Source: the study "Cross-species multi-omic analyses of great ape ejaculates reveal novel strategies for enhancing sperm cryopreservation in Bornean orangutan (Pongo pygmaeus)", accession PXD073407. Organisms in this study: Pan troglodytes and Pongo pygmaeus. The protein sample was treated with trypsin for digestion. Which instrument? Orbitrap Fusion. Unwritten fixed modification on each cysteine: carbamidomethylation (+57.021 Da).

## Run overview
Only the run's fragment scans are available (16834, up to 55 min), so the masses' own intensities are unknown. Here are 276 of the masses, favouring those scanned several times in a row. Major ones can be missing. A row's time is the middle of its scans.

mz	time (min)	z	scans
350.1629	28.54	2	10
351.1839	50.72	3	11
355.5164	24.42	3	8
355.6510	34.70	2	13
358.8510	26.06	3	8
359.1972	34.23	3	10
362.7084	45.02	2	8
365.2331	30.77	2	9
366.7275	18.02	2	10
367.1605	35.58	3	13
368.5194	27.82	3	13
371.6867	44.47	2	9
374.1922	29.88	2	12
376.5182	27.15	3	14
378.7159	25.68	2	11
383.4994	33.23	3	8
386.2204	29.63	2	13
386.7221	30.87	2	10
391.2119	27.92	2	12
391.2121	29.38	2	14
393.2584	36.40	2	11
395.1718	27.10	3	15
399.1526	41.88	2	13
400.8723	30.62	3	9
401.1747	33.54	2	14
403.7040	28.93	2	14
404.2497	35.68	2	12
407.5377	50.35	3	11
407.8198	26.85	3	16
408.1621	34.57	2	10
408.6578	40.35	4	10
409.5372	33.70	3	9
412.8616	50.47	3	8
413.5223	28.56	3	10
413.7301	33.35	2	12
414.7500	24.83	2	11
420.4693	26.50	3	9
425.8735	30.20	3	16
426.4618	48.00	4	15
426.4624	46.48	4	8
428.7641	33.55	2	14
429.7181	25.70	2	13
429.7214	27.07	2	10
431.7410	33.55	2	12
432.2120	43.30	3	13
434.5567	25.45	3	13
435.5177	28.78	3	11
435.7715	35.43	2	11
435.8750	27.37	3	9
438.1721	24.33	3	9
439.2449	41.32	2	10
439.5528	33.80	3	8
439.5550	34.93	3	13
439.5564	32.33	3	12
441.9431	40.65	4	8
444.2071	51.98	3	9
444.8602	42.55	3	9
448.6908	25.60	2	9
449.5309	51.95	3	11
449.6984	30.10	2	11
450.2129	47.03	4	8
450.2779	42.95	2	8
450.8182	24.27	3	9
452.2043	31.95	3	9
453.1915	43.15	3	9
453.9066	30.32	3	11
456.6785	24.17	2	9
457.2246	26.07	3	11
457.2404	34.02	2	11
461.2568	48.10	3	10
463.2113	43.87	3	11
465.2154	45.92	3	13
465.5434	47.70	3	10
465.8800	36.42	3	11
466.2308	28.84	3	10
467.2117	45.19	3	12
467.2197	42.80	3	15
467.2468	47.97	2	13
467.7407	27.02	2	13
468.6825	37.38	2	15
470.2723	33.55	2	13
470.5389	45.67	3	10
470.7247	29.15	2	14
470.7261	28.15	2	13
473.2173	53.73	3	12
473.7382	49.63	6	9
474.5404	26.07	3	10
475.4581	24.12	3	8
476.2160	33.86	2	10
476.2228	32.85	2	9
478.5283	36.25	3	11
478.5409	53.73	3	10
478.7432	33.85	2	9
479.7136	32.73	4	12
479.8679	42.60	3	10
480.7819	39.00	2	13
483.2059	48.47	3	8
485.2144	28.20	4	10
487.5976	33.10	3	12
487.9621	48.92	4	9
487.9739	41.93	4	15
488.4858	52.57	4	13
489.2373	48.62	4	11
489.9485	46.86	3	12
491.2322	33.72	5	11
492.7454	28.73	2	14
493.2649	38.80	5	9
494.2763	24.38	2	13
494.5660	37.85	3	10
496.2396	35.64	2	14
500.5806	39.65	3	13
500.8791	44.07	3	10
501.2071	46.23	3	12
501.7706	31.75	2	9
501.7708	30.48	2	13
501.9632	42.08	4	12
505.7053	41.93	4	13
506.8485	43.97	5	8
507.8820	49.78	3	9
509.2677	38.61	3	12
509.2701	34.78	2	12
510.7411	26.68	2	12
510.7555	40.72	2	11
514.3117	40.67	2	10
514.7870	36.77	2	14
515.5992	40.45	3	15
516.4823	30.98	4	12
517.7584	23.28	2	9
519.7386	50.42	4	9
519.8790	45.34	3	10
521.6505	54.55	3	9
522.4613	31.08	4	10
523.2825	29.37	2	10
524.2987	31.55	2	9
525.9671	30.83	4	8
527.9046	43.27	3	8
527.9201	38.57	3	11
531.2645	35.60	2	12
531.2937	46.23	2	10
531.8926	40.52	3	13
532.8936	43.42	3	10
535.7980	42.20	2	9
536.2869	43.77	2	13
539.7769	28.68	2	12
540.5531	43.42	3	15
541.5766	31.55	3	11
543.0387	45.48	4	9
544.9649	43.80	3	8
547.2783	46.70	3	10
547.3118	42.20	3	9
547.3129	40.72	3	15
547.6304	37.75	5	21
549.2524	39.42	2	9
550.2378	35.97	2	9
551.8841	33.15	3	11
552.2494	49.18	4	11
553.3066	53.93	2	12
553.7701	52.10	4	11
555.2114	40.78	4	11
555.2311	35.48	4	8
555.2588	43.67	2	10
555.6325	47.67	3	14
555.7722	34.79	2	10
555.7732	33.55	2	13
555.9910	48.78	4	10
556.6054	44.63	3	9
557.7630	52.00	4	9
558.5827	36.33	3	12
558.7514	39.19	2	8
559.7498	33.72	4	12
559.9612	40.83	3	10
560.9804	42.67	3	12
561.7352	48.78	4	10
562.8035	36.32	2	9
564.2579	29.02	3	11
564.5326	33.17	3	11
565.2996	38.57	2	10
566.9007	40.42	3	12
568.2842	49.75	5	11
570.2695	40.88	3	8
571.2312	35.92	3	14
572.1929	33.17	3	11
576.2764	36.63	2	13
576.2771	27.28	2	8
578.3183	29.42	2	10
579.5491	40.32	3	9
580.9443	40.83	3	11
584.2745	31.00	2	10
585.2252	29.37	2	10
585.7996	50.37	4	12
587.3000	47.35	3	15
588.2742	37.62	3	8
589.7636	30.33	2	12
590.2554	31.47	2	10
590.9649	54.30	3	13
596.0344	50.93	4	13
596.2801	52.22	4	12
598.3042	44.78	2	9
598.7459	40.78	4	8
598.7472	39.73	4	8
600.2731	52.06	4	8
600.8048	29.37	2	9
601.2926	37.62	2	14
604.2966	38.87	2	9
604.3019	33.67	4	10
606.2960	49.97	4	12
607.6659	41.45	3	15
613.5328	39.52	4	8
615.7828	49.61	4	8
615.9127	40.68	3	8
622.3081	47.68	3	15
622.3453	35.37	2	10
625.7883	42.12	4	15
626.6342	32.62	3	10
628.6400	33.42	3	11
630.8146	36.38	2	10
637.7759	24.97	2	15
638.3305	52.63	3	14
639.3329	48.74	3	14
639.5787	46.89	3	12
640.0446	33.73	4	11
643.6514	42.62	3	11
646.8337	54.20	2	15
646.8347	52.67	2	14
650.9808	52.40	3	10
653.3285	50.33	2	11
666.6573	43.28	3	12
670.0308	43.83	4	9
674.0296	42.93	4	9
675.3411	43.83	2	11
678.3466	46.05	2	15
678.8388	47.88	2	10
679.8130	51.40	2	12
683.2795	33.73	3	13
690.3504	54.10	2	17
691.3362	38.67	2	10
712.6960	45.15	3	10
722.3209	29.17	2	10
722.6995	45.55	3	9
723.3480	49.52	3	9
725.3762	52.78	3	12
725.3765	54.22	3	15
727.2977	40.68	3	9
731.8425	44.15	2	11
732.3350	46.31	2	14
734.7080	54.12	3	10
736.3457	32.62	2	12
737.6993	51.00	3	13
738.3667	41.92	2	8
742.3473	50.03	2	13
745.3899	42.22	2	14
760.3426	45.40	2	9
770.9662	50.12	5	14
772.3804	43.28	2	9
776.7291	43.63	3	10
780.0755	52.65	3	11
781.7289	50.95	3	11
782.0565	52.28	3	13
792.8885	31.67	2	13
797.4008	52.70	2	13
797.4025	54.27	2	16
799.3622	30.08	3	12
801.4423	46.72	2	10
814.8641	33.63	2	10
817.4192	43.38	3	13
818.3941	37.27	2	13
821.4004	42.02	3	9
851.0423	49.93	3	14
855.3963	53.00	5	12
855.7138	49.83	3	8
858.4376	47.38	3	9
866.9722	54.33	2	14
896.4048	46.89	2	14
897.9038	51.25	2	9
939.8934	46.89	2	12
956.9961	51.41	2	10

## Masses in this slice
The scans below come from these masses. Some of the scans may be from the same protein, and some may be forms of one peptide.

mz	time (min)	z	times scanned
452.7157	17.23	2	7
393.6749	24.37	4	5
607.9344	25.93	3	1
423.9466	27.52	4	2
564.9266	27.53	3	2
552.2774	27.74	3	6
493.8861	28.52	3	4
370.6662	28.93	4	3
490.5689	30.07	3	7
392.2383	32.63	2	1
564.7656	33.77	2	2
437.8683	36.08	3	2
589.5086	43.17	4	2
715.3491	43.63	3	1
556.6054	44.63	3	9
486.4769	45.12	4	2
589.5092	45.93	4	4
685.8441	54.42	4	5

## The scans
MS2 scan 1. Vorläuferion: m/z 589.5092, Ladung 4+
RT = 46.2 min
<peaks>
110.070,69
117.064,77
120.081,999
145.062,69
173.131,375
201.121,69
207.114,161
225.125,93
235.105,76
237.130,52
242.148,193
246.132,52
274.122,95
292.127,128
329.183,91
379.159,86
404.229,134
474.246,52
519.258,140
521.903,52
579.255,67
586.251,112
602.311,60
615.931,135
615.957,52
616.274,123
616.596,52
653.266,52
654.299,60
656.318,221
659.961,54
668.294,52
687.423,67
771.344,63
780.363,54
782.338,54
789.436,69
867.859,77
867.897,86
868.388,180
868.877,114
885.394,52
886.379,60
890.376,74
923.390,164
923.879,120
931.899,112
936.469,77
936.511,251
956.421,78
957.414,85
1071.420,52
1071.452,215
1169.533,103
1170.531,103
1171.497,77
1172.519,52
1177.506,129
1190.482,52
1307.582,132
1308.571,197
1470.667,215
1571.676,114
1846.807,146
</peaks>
Peak assignments: 404.229 = y3, 519.258 = y4, 656.318 = y5, 771.344 = y6, 885.394 = y7, 956.421 = y8, 1071.452 = y9, 1170.531 = y10, 1307.582 = y11, 654.299 = y11^2, 1470.667 = y12, 1571.676 = y13, 867.897 = y14^2, 931.899 = y15^2, 145.062 = b2, 292.127 = b3, 379.159 = b4, 923.390 = y15-NH3^2, 274.122 = b3-H2O, 474.246 = b5-H2O, 117.064 = a2, 329.183 = internal SIQ, 110.070 = Imm-H, 120.081 = Imm-F
Top hit: GSFSIQYTYHVDANDHDQTR selected as M+1 - 80%; or GSFSIQ[Deamidated]YTYHVDANDHDQTR - 10%
The extra dalton could be deamidation or an isotope peak.
From: Semenogelin I isoform a preproprotein (SEMG1, A4K2P2)

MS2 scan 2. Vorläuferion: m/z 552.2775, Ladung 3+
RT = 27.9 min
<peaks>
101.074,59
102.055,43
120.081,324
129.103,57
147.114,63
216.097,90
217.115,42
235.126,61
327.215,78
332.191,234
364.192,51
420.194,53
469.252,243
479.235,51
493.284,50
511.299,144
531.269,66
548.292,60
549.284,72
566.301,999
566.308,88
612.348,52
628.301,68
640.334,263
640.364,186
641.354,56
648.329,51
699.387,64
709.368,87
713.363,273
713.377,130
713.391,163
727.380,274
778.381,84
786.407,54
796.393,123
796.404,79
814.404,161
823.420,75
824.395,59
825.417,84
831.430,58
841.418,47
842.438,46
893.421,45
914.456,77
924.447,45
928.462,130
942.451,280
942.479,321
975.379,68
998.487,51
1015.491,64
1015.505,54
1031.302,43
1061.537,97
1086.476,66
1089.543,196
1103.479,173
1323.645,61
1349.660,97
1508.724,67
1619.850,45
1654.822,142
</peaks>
Peak assignments: 147.114 = y1, 332.191 = y3, 469.252 = y4, 235.126 = y4^2, 566.308 = y5, 713.377 = y6, 841.418 = y7, 928.462 = y8, 1015.491 = y9, 327.215 = b3, 511.299 = b5, 640.334 = b6, 727.380 = b7, 364.192 = b7^2, 814.404 = b8, 942.451 = b9, 1089.543 = b10, 1323.645 = b12, 1508.724 = b14, 129.103 = y1-H2O, 549.284 = y5-NH3, 824.395 = y7-NH3, 998.487 = y9-NH3, 493.284 = b5-H2O, 709.368 = b7-H2O, 796.393 = b8-H2O, 924.447 = b9-H2O, 612.348 = a6, 786.407 = a8, 1061.537 = a10, 1654.822 = precursor, 216.097 = internal SQ, 102.055 = Imm-E, 120.081 = Imm-F
Top hit: GRLPSESSQFPHGQK - 99%
From: Semenogelin I isoform a preproprotein (SEMG1, A4K2P2)

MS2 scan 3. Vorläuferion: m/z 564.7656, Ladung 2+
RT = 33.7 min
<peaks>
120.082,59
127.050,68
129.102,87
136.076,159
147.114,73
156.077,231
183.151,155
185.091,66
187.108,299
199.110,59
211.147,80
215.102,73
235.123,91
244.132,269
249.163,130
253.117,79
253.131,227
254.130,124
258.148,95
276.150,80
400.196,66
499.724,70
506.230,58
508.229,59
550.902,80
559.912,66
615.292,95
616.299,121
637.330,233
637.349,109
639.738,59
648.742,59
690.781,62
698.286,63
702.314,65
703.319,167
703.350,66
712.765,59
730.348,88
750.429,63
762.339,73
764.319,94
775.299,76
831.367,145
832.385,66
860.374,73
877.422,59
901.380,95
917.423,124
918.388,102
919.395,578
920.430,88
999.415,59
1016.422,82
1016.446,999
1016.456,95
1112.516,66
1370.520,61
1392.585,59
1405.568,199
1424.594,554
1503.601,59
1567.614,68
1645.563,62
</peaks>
Peak assignments: 156.077 = y1, 253.131 = y2, 400.196 = y3, 615.292 = y5, 702.314 = y6, 831.367 = y7, 918.388 = y8, 508.229 = y9^2, 211.147 = b2, 901.380 = y8-NH3, 183.151 = a2, 120.082 = Imm-F
Top hit: LPSESSQFPH - 99%
From: Semenogelin I isoform a preproprotein (SEMG1, A4K2P2)

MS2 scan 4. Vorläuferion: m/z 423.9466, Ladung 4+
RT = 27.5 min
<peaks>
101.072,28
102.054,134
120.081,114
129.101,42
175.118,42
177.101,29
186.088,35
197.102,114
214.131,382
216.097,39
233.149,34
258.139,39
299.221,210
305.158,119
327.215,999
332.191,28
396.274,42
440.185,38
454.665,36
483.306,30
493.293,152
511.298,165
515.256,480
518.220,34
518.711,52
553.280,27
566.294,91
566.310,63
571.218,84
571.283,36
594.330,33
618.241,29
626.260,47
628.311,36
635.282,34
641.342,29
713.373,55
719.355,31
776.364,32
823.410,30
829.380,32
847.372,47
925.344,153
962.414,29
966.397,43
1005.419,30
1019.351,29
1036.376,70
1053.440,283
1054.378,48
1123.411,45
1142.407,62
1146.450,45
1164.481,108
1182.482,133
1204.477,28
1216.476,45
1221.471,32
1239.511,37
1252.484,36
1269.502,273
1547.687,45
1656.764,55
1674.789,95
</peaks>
Peak assignments: none made
Top hit: no confident match

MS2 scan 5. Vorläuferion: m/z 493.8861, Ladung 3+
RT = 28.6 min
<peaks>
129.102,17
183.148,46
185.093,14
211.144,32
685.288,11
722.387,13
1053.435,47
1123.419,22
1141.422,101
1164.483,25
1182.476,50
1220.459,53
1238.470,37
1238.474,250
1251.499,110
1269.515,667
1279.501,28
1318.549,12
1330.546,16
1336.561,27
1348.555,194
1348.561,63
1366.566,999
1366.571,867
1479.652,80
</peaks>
Peak assignments: 1182.476 = y10, 1269.515 = y11, 1366.571 = y12, 211.144 = b2, 129.102 = y1-H2O, 1164.483 = y10-H2O, 1251.499 = y11-H2O, 1348.561 = y12-H2O, 183.148 = a2, 1479.652 = precursor, 185.093 = internal PS
Top hit: LPSESSQFPHGQK plus a calcium ion in place of two protons (+37.947 Da), site not determined - 25%
From: Semenogelin I isoform a preproprotein (SEMG1, A4K2P2), if the peptide is right

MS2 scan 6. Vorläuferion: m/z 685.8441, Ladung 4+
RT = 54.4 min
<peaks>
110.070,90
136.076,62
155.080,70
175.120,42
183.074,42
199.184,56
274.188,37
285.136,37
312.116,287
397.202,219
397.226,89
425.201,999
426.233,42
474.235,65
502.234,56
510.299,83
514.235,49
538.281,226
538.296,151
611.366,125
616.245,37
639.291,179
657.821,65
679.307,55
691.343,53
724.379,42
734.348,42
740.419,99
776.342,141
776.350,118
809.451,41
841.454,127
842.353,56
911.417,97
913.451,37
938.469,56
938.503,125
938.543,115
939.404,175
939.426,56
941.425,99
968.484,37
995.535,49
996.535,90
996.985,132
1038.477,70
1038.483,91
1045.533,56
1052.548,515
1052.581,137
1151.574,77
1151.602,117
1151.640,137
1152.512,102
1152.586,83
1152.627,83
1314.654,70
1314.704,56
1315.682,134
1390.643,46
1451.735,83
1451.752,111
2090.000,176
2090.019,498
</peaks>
Peak assignments: 175.120 = y1, 274.188 = y2, 611.366 = y5, 740.419 = y6, 841.454 = y7, 938.503 = y8, 995.535 = y9, 1052.548 = y10, 1151.602 = y11, 1314.704 = y12, 1451.735 = y13, 968.484 = y17^2, 996.985 = y18^2, 2090.019 = y19, 1045.533 = y19^2, 183.074 = b2, 312.116 = b3, 425.201 = b4, 538.281 = b5, 1152.586 = b11, 155.080 = a2, 285.136 = internal FH, 639.291 = internal PGAEFH, 110.070 = Imm-H, 136.076 = Imm-Y
Top hit: [Gln->pyro-Glu]-QAELLLPGAEFHHYVGGPTETHVVR - 99%
From: Tripeptidyl-peptidase 1 (TPP1, Q5IS74)

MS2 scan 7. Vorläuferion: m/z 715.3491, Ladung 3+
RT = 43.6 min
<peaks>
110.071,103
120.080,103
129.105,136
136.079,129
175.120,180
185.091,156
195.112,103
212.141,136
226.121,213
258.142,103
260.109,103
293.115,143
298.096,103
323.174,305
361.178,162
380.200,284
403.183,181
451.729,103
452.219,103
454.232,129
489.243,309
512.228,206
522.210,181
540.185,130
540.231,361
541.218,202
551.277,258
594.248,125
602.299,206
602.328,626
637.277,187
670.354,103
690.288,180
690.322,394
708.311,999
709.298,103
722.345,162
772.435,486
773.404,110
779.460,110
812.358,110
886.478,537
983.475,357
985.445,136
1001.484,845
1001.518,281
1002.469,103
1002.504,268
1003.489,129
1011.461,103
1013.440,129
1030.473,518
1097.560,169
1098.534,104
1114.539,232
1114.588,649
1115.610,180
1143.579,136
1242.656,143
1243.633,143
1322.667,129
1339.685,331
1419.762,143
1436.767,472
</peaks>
Peak assignments: 175.120 = y1, 361.178 = y3, 489.243 = y4, 602.328 = y5, 772.435 = y7, 886.478 = y8, 1001.518 = y9, 1114.588 = y10, 1242.656 = y11, 1339.685 = y12, 670.354 = y12^2, 1436.767 = y13, 380.200 = b3, 540.231 = b4, 637.277 = b5, 708.311 = b6, 403.183 = b7^2, 1030.473 = b9, 1143.579 = b10, 983.475 = y9-H2O, 1097.560 = y10-NH3, 1322.667 = y12-NH3, 522.210 = b4-H2O, 1013.440 = b9-NH3, 512.228 = a4, 195.112 = internal PP, 226.121 = internal PQ, 298.096 = internal HC, 323.174 = internal PPQ, 454.232 = internal PQID, 110.071 = Imm-H
Top hit: EIHCPAPPQIDNGIIQGER - 99%
From: Complement decay-accelerating factor (CK820_G0012779, A0A2J8QVP9)

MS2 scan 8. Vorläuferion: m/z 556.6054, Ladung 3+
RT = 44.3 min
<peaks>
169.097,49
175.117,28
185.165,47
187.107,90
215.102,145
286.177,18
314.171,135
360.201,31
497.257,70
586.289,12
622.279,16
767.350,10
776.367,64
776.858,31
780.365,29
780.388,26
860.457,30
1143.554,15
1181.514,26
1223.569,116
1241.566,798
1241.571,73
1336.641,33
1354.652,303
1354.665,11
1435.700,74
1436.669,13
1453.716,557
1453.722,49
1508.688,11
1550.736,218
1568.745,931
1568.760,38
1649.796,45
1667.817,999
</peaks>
Peak assignments: none made
Top hit: no peptide assigned

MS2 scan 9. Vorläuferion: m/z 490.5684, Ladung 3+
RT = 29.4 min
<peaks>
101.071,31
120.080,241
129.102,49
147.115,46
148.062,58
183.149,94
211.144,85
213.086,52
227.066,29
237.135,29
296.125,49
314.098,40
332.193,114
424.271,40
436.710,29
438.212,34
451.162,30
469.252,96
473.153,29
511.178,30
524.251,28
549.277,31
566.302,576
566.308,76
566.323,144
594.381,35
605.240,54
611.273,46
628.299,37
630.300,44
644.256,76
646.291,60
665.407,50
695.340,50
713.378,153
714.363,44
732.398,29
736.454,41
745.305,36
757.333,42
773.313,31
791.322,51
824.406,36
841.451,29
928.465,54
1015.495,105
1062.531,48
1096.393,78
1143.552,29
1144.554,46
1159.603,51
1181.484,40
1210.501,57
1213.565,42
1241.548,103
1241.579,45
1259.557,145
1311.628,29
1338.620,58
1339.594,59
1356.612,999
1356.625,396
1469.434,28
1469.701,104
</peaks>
Against scan 2, the neutral mass is about 185.13 Da lighter. Shared peaks include that scan's y1, y3, y4, y5, y6, y8 and y9. Shifted by that mass: that scan's b9 to 757.333 (b7 here).
Peak assignments: 147.115 = y1, 332.193 = y3, 469.252 = y4, 566.302 = y5, 713.378 = y6, 928.465 = y8, 1015.495 = y9, 1144.554 = y10, 1259.557 = y11, 1356.612 = y12, 211.144 = b2, 757.333 = b7, 129.102 = y1-H2O, 549.277 = y5-NH3, 824.406 = y7-NH3, 1241.548 = y11-H2O, 1338.620 = y12-H2O, 1339.594 = y12-NH3, 611.273 = b6-H2O, 183.149 = a2, 1469.701 = precursor, 213.086 = internal PS[Formyl], 644.256 = internal PS[Formyl]ESSQ, 101.071 = Imm-Q, 120.080 = Imm-F
Top hit: LPS[Formyl]ESSQFPHGQK - 85%
From: Semenogelin I isoform a preproprotein (SEMG1, A4K2P2)

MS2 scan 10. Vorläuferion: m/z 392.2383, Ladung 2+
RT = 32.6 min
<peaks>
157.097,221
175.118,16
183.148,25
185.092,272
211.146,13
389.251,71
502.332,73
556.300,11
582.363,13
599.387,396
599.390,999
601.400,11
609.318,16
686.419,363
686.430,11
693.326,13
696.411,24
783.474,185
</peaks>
Peak assignments: 175.118 = y1, 389.251 = y3, 502.332 = y4, 599.387 = y5, 686.419 = y6, 185.092 = b2, 582.363 = y5-NH3, 157.097 = a2, 783.474 = precursor, 183.148 = internal PL-CO, 211.146 = internal PL
Top hit: PSPLTLR - 99%
From: Tripeptidyl-peptidase 1 (TPP1, Q5IS74)

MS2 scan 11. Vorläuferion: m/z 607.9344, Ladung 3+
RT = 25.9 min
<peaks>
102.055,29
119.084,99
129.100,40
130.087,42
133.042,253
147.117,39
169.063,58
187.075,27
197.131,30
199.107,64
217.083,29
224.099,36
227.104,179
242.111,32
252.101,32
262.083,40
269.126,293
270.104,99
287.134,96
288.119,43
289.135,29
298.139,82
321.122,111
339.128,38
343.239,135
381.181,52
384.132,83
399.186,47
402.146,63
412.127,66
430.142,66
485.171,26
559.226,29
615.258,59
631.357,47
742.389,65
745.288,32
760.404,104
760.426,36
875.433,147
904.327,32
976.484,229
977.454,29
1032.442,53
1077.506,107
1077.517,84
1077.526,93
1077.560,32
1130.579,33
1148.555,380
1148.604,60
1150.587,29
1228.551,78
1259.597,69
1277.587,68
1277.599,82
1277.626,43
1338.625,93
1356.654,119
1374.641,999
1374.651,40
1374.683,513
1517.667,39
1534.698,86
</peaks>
Peak assignments: 343.239 = y3, 631.357 = y5, 760.404 = y6, 875.433 = y7, 976.484 = y8, 1077.526 = y9, 1148.555 = y10, 1277.599 = y11, 1374.651 = y12, 1534.698 = y13, 187.075 = b2, 288.119 = b3, 745.288 = b7, 130.087 = y1-NH3, 742.389 = y6-H2O, 1259.597 = y11-H2O, 1356.654 = y12-H2O, 1517.667 = y13-NH3, 169.063 = b2-H2O, 270.104 = b3-H2O, 430.142 = b4-H2O, 102.055 = a1, 298.139 = internal PEA, 399.186 = internal PEAT
Top hit: EGTCPEATTDECKPVK - 99%
From: Serotransferrin (TF, A5A6I6)

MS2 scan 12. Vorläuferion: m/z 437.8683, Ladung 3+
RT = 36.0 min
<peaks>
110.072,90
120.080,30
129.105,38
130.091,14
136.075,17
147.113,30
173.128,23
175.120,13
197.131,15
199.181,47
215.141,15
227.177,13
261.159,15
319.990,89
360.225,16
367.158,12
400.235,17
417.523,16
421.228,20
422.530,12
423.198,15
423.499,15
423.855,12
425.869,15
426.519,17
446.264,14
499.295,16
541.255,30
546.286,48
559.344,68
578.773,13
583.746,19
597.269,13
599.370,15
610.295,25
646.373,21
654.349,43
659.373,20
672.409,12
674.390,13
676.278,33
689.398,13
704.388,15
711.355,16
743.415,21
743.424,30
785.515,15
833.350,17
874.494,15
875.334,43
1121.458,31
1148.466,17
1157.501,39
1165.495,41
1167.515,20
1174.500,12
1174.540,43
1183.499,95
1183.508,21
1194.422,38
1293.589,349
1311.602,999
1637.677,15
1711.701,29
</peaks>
Peak assignments: none made
Top hit: unidentified

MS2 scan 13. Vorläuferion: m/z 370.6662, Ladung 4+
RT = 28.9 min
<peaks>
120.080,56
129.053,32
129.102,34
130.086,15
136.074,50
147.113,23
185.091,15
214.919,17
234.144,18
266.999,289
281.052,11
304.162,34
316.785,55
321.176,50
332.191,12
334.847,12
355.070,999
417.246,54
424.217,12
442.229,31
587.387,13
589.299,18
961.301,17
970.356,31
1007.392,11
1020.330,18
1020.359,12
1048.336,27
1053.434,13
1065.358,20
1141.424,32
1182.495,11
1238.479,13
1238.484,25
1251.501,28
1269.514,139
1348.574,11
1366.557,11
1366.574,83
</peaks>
Peak assignments: 147.113 = y1, 332.191 = y3, 1182.495 = y10, 1269.514 = y11, 1366.574 = y12, 129.102 = y1-H2O, 130.086 = y1-NH3, 1251.501 = y11-H2O, 1348.574 = y12-H2O, 120.080 = Imm-F
Top hit: LPSESSQFPHGQK + a calcium ion in place of two protons (+37.947 Da) (site open) - 40%
From: Semenogelin I isoform a preproprotein (SEMG1, A4K2P2), if the peptide is right

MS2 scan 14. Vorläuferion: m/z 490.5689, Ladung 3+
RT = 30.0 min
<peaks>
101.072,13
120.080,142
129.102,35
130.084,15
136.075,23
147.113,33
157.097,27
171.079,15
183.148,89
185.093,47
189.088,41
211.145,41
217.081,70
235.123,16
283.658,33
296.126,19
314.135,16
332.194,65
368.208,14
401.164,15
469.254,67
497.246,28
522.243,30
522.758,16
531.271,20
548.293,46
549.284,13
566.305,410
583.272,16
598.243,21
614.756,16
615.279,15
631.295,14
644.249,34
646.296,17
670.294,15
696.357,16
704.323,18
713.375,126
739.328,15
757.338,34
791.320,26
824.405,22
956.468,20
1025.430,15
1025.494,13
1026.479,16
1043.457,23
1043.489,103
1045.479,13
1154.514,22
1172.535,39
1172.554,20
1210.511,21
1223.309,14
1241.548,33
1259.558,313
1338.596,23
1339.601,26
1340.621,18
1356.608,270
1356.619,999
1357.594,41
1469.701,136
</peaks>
The same precursor as scan 9. A modification may sit on another residue here, which would move the fragments between the two sites. Recurring here: that scan's b7, y1, y3, y4, y5, y6, y11 and y12.
Peak assignments: 147.113 = y1, 332.194 = y3, 469.254 = y4, 566.305 = y5, 283.658 = y5^2, 713.375 = y6, 956.468 = y8, 1043.489 = y9, 522.243 = y9^2, 1172.535 = y10, 1259.558 = y11, 1356.619 = y12, 211.145 = b2, 757.338 = b7, 129.102 = y1-H2O, 130.084 = y1-NH3, 549.284 = y5-NH3, 696.357 = y6-NH3, 824.405 = y7-NH3, 1025.494 = y9-H2O, 1026.479 = y9-NH3, 1154.514 = y10-H2O, 1241.548 = y11-H2O, 1338.596 = y12-H2O, 1339.601 = y12-NH3, 670.294 = y12-NH3^2, 739.328 = b7-H2O, 183.148 = a2, 1469.701 = precursor, 157.097 = internal PS-CO, 185.093 = internal PS, 189.088 = internal SE-CO, 217.081 = internal SE, 296.126 = internal PSE-H2O, 314.135 = internal PSE, 401.164 = internal PSES, 101.072 = Imm-Q, 120.080 = Imm-F
Top hit: LPSESS[Formyl]QFPHGQK - 75%; or LPSES[Formyl]SQFPHGQK - 10%
The fragments leave the site open.
From: Semenogelin I isoform a preproprotein (SEMG1, A4K2P2)

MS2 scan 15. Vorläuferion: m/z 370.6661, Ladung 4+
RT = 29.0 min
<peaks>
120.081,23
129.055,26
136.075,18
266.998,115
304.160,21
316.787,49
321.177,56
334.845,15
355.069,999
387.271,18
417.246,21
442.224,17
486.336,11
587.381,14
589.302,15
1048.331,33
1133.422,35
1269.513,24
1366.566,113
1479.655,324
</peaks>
Peak assignments: 1269.513 = y11, 1366.566 = y12, 1479.655 = precursor, 120.081 = Imm-F
Top hit: LPSESSQFPHGQK + a calcium ion in place of two protons (+37.947 Da) (site open) - 30%
From: Semenogelin I isoform a preproprotein (SEMG1, A4K2P2), if the peptide is right

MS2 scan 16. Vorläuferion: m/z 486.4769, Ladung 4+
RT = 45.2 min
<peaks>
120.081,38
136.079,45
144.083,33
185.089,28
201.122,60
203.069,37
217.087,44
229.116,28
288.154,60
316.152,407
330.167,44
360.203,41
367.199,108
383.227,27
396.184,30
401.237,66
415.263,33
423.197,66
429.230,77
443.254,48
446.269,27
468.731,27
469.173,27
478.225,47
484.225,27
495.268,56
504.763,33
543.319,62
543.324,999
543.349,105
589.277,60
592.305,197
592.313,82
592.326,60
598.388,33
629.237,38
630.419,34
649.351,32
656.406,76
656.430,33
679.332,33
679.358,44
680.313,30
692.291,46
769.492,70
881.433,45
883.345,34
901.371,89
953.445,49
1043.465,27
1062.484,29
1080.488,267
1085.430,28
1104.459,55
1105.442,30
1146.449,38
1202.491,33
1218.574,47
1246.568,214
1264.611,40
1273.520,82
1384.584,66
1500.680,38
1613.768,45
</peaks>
Peak assignments: 367.199 = y3, 592.305 = y5, 679.332 = y6, 1202.491 = y11, 1273.520 = y12, 1500.680 = y14, 1613.768 = y15, 201.122 = b2, 330.167 = b3, 443.254 = b4, 1080.488 = b10, 478.225 = y4-NH3, 1085.430 = y10-H2O, 1384.584 = y13-NH3, 692.291 = y13-H2O^2, 1062.484 = b10-H2O, 1246.568 = b12-H2O
Top hit: LSELVQAVSDPSSPQYGK with a calcium ion in place of two protons (+37.947 Da); the site is not settled - 90%
From: Tripeptidyl-peptidase 1 (TPP1, Q5IS74)

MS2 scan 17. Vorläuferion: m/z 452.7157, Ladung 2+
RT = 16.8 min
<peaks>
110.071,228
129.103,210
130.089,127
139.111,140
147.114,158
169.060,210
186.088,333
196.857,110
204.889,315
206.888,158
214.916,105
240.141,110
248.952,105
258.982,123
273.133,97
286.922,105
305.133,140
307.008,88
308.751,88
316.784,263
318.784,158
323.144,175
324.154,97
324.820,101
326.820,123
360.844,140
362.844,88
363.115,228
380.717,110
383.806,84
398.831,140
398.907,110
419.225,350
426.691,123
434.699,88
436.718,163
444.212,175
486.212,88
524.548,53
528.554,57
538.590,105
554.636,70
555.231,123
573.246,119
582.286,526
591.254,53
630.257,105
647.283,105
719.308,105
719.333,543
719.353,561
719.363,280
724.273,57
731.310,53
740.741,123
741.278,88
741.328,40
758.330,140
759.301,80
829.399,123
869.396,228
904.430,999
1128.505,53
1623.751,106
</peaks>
Peak assignments: 147.114 = y1, 419.225 = y4, 582.286 = y5, 719.353 = y6, 186.088 = b2, 323.144 = b3, 486.212 = b4, 573.246 = b5, 630.257 = b6, 758.330 = b7, 129.103 = y1-H2O, 829.399 = y7-H2O, 169.060 = b2-NH3, 305.133 = b3-H2O, 555.231 = b5-H2O, 444.212 = precursor-NH3^2, 904.430 = precursor, 110.071 = Imm-H
Top hit: GQHYSGQK - 99%
From: Semenogelin I isoform a preproprotein (SEMG1, A4K2P2)

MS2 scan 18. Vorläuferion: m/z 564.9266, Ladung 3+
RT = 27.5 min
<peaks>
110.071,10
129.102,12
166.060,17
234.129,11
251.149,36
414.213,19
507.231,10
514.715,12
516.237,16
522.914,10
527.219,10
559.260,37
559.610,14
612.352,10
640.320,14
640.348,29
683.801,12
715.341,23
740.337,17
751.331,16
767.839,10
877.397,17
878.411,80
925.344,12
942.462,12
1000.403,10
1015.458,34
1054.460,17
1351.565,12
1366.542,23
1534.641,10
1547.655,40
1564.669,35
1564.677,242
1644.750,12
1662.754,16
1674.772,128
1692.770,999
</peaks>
Peak assignments: none made
Top hit: no confident match

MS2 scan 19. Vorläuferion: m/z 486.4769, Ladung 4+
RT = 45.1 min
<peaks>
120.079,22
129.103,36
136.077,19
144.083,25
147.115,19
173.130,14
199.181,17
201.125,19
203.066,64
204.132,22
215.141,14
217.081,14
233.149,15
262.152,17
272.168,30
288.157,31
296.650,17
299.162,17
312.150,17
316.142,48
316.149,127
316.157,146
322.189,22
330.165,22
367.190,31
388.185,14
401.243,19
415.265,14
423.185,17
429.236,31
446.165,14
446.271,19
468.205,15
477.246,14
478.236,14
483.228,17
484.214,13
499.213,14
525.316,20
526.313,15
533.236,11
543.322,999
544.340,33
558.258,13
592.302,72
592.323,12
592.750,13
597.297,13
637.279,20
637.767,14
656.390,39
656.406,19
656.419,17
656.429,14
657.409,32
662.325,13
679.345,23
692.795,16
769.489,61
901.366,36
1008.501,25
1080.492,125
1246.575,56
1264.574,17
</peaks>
Peak assignments: 147.115 = y1, 204.132 = y2, 592.302 = y5, 679.345 = y6, 637.279 = y12^2, 201.125 = b2, 330.165 = b3, 1080.492 = b10, 1264.574 = b12, 129.103 = y1-H2O, 477.246 = y4-H2O, 478.236 = y4-NH3, 662.325 = y6-NH3, 592.750 = y11-H2O^2, 692.795 = y13-NH3^2, 312.150 = b3-H2O, 1246.575 = b12-H2O, 173.130 = a2, 136.077 = Imm-Y
Top hit: LSELVQAVSDPSSPQYGK with a calcium ion in place of two protons (+37.947 Da) (unlocalised) - 40%
From: Tripeptidyl-peptidase 1 (TPP1, Q5IS74), if the peptide is right

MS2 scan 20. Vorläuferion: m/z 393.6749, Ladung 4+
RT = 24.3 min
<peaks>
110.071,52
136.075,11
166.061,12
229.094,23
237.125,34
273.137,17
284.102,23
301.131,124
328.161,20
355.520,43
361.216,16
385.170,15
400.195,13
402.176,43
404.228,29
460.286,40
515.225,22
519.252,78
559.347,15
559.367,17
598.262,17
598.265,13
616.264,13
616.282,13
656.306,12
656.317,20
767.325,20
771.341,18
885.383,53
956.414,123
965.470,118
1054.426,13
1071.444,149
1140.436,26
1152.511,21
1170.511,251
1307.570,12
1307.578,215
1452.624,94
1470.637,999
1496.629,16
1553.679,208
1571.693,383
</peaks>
Peak assignments: 404.228 = y3, 519.252 = y4, 656.306 = y5, 771.341 = y6, 885.383 = y7, 956.414 = y8, 1071.444 = y9, 1170.511 = y10, 1307.570 = y11, 1470.637 = y12, 402.176 = b3, 616.264 = b5, 1054.426 = y9-NH3, 1152.511 = y10-H2O, 1452.624 = y12-H2O, 598.262 = b5-H2O, 237.125 = a2, 301.131 = internal YH, 400.195 = internal YHV, 515.225 = internal YHVD, 110.071 = Imm-H, 136.075 = Imm-Y
Top hit: TYHVDANDHDQTR - 99%
From: Semenogelin I isoform a preproprotein (SEMG1, A4K2P2)

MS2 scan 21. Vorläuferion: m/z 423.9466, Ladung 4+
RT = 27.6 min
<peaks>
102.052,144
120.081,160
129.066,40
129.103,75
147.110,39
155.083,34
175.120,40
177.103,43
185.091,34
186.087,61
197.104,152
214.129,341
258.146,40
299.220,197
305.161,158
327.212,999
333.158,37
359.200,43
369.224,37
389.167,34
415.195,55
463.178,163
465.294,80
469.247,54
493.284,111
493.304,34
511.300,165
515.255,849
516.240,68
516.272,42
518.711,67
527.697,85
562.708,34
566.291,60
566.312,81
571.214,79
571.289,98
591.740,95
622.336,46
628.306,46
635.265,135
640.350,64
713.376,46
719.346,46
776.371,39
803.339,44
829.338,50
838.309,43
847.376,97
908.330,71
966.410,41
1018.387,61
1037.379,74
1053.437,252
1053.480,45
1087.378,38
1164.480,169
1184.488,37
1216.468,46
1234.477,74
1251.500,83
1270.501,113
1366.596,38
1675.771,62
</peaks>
Peak assignments: none made
Top hit: unidentified

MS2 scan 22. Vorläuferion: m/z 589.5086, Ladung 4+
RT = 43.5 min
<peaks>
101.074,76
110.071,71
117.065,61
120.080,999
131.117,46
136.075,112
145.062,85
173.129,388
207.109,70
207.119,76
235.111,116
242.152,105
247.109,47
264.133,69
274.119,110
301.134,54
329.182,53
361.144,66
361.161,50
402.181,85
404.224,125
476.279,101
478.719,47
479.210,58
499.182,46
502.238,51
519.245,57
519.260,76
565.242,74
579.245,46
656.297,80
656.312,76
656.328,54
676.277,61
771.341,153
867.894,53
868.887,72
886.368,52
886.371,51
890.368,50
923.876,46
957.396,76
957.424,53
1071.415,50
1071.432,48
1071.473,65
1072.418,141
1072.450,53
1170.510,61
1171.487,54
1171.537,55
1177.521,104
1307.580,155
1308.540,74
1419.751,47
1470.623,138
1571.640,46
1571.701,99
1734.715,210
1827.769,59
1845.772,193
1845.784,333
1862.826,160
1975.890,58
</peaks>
Against scan 20, the neutral mass is about 783.33 Da heavier. Recurring here: that scan's y3, y4, y5 and y6.
Peak assignments: 404.224 = y3, 519.245 = y4, 656.312 = y5, 771.341 = y6, 886.368 = y7, 957.396 = y8, 479.210 = y8^2, 1072.418 = y9, 1171.487 = y10, 1308.540 = y11, 579.245 = y14^3, 145.062 = b2, 1845.784 = y15-H2O, 923.876 = y15-NH3^2, 274.119 = b3-H2O, 361.144 = b4-H2O, 117.065 = a2, 264.133 = a3, 329.182 = internal SIQ, 565.242 = internal YTYH, 110.071 = Imm-H, 120.080 = Imm-F, 136.075 = Imm-Y
Top hit: GSFSIQYTYHVDAN[Deamidated]DHDQTR - 95%
From: Semenogelin I isoform a preproprotein (SEMG1, A4K2P2)

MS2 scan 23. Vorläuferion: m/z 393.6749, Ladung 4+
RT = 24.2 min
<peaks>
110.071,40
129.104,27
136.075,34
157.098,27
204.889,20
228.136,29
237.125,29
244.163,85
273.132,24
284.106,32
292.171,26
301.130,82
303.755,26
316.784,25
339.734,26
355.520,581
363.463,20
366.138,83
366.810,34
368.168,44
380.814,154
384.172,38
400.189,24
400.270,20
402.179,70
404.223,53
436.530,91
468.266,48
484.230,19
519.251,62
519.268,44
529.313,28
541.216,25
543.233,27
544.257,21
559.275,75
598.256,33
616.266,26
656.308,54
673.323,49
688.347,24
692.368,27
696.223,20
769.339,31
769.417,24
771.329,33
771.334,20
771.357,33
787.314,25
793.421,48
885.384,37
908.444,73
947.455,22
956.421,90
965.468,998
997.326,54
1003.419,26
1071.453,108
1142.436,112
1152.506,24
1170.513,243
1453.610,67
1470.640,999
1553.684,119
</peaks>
The same precursor as scan 20 and at about the same time. The peaks in common include that scan's y4, y5, y6, y7, y8, y9, y10 and y12.
Peak assignments: 404.223 = y3, 519.251 = y4, 656.308 = y5, 771.334 = y6, 885.384 = y7, 956.421 = y8, 1071.453 = y9, 1170.513 = y10, 436.530 = y11^3, 1470.640 = y12, 402.179 = b3, 616.266 = b5, 1152.506 = y10-H2O, 1453.610 = y12-NH3, 384.172 = b3-H2O, 598.256 = b5-H2O, 237.125 = a2, 110.071 = Imm-H, 136.075 = Imm-Y
Top hit: TYHVDANDHDQTR - 99%
From: Semenogelin I isoform a preproprotein (SEMG1, A4K2P2)

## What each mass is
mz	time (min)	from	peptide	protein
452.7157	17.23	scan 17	GQHYSGQK	SEMG1
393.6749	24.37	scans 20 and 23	TYHVDANDHDQTR	SEMG1
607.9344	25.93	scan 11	EGTCPEATTDECKPVK	TF
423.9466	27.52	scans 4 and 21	unknown	-
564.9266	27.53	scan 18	unknown	-
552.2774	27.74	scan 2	GRLPSESSQFPHGQK	SEMG1
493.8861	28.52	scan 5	LPSESSQFPHGQK with a calcium ion in place of two protons (+37.947 Da); the site is not settled (only a guess)	SEMG1, if the peptide is right
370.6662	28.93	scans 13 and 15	LPSESSQFPHGQK with a calcium ion in place of two protons (+37.947 Da) (unlocalised) (only a guess)	SEMG1, if the peptide is right
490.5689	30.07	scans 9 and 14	LPS[Formyl]ESSQFPHGQK	SEMG1
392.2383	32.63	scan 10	PSPLTLR	TPP1
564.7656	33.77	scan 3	LPSESSQFPH	SEMG1
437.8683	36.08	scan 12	unknown	-
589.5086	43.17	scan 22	GSFSIQYTYHVDAN[Deamidated]DHDQTR	SEMG1
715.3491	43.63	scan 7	EIHCPAPPQIDNGIIQGER	Complement decay-accelerating factor (A0A2J8QVP9)
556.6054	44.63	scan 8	unknown	-
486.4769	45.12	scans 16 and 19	LSELVQAVSDPSSPQYGK + a calcium ion in place of two protons (+37.947 Da) (site open)	TPP1
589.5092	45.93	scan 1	GSFSIQYTYHVDANDHDQTR selected as M+1 (uncertain)	SEMG1
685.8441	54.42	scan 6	[Gln->pyro-Glu]-QAELLLPGAEFHHYVGGPTETHVVR	TPP1

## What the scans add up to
- Scans 1, 2, 3, 9, 14, 17, 20, 22 and 23: 6 peptides of Semenogelin I isoform a preproprotein (SEMG1, A4K2P2). These scans cover residues 30-52 and 61-80 of its 702 residues. Scans 5, 13 and 15 may belong here too.
- Scans 6, 10 and 16: 3 peptides of Tripeptidyl-peptidase 1 (TPP1, Q5IS74). These scans cover residues 61-78, 91-97 and 128-152 of its 563 residues. Scan 19 may belong here too.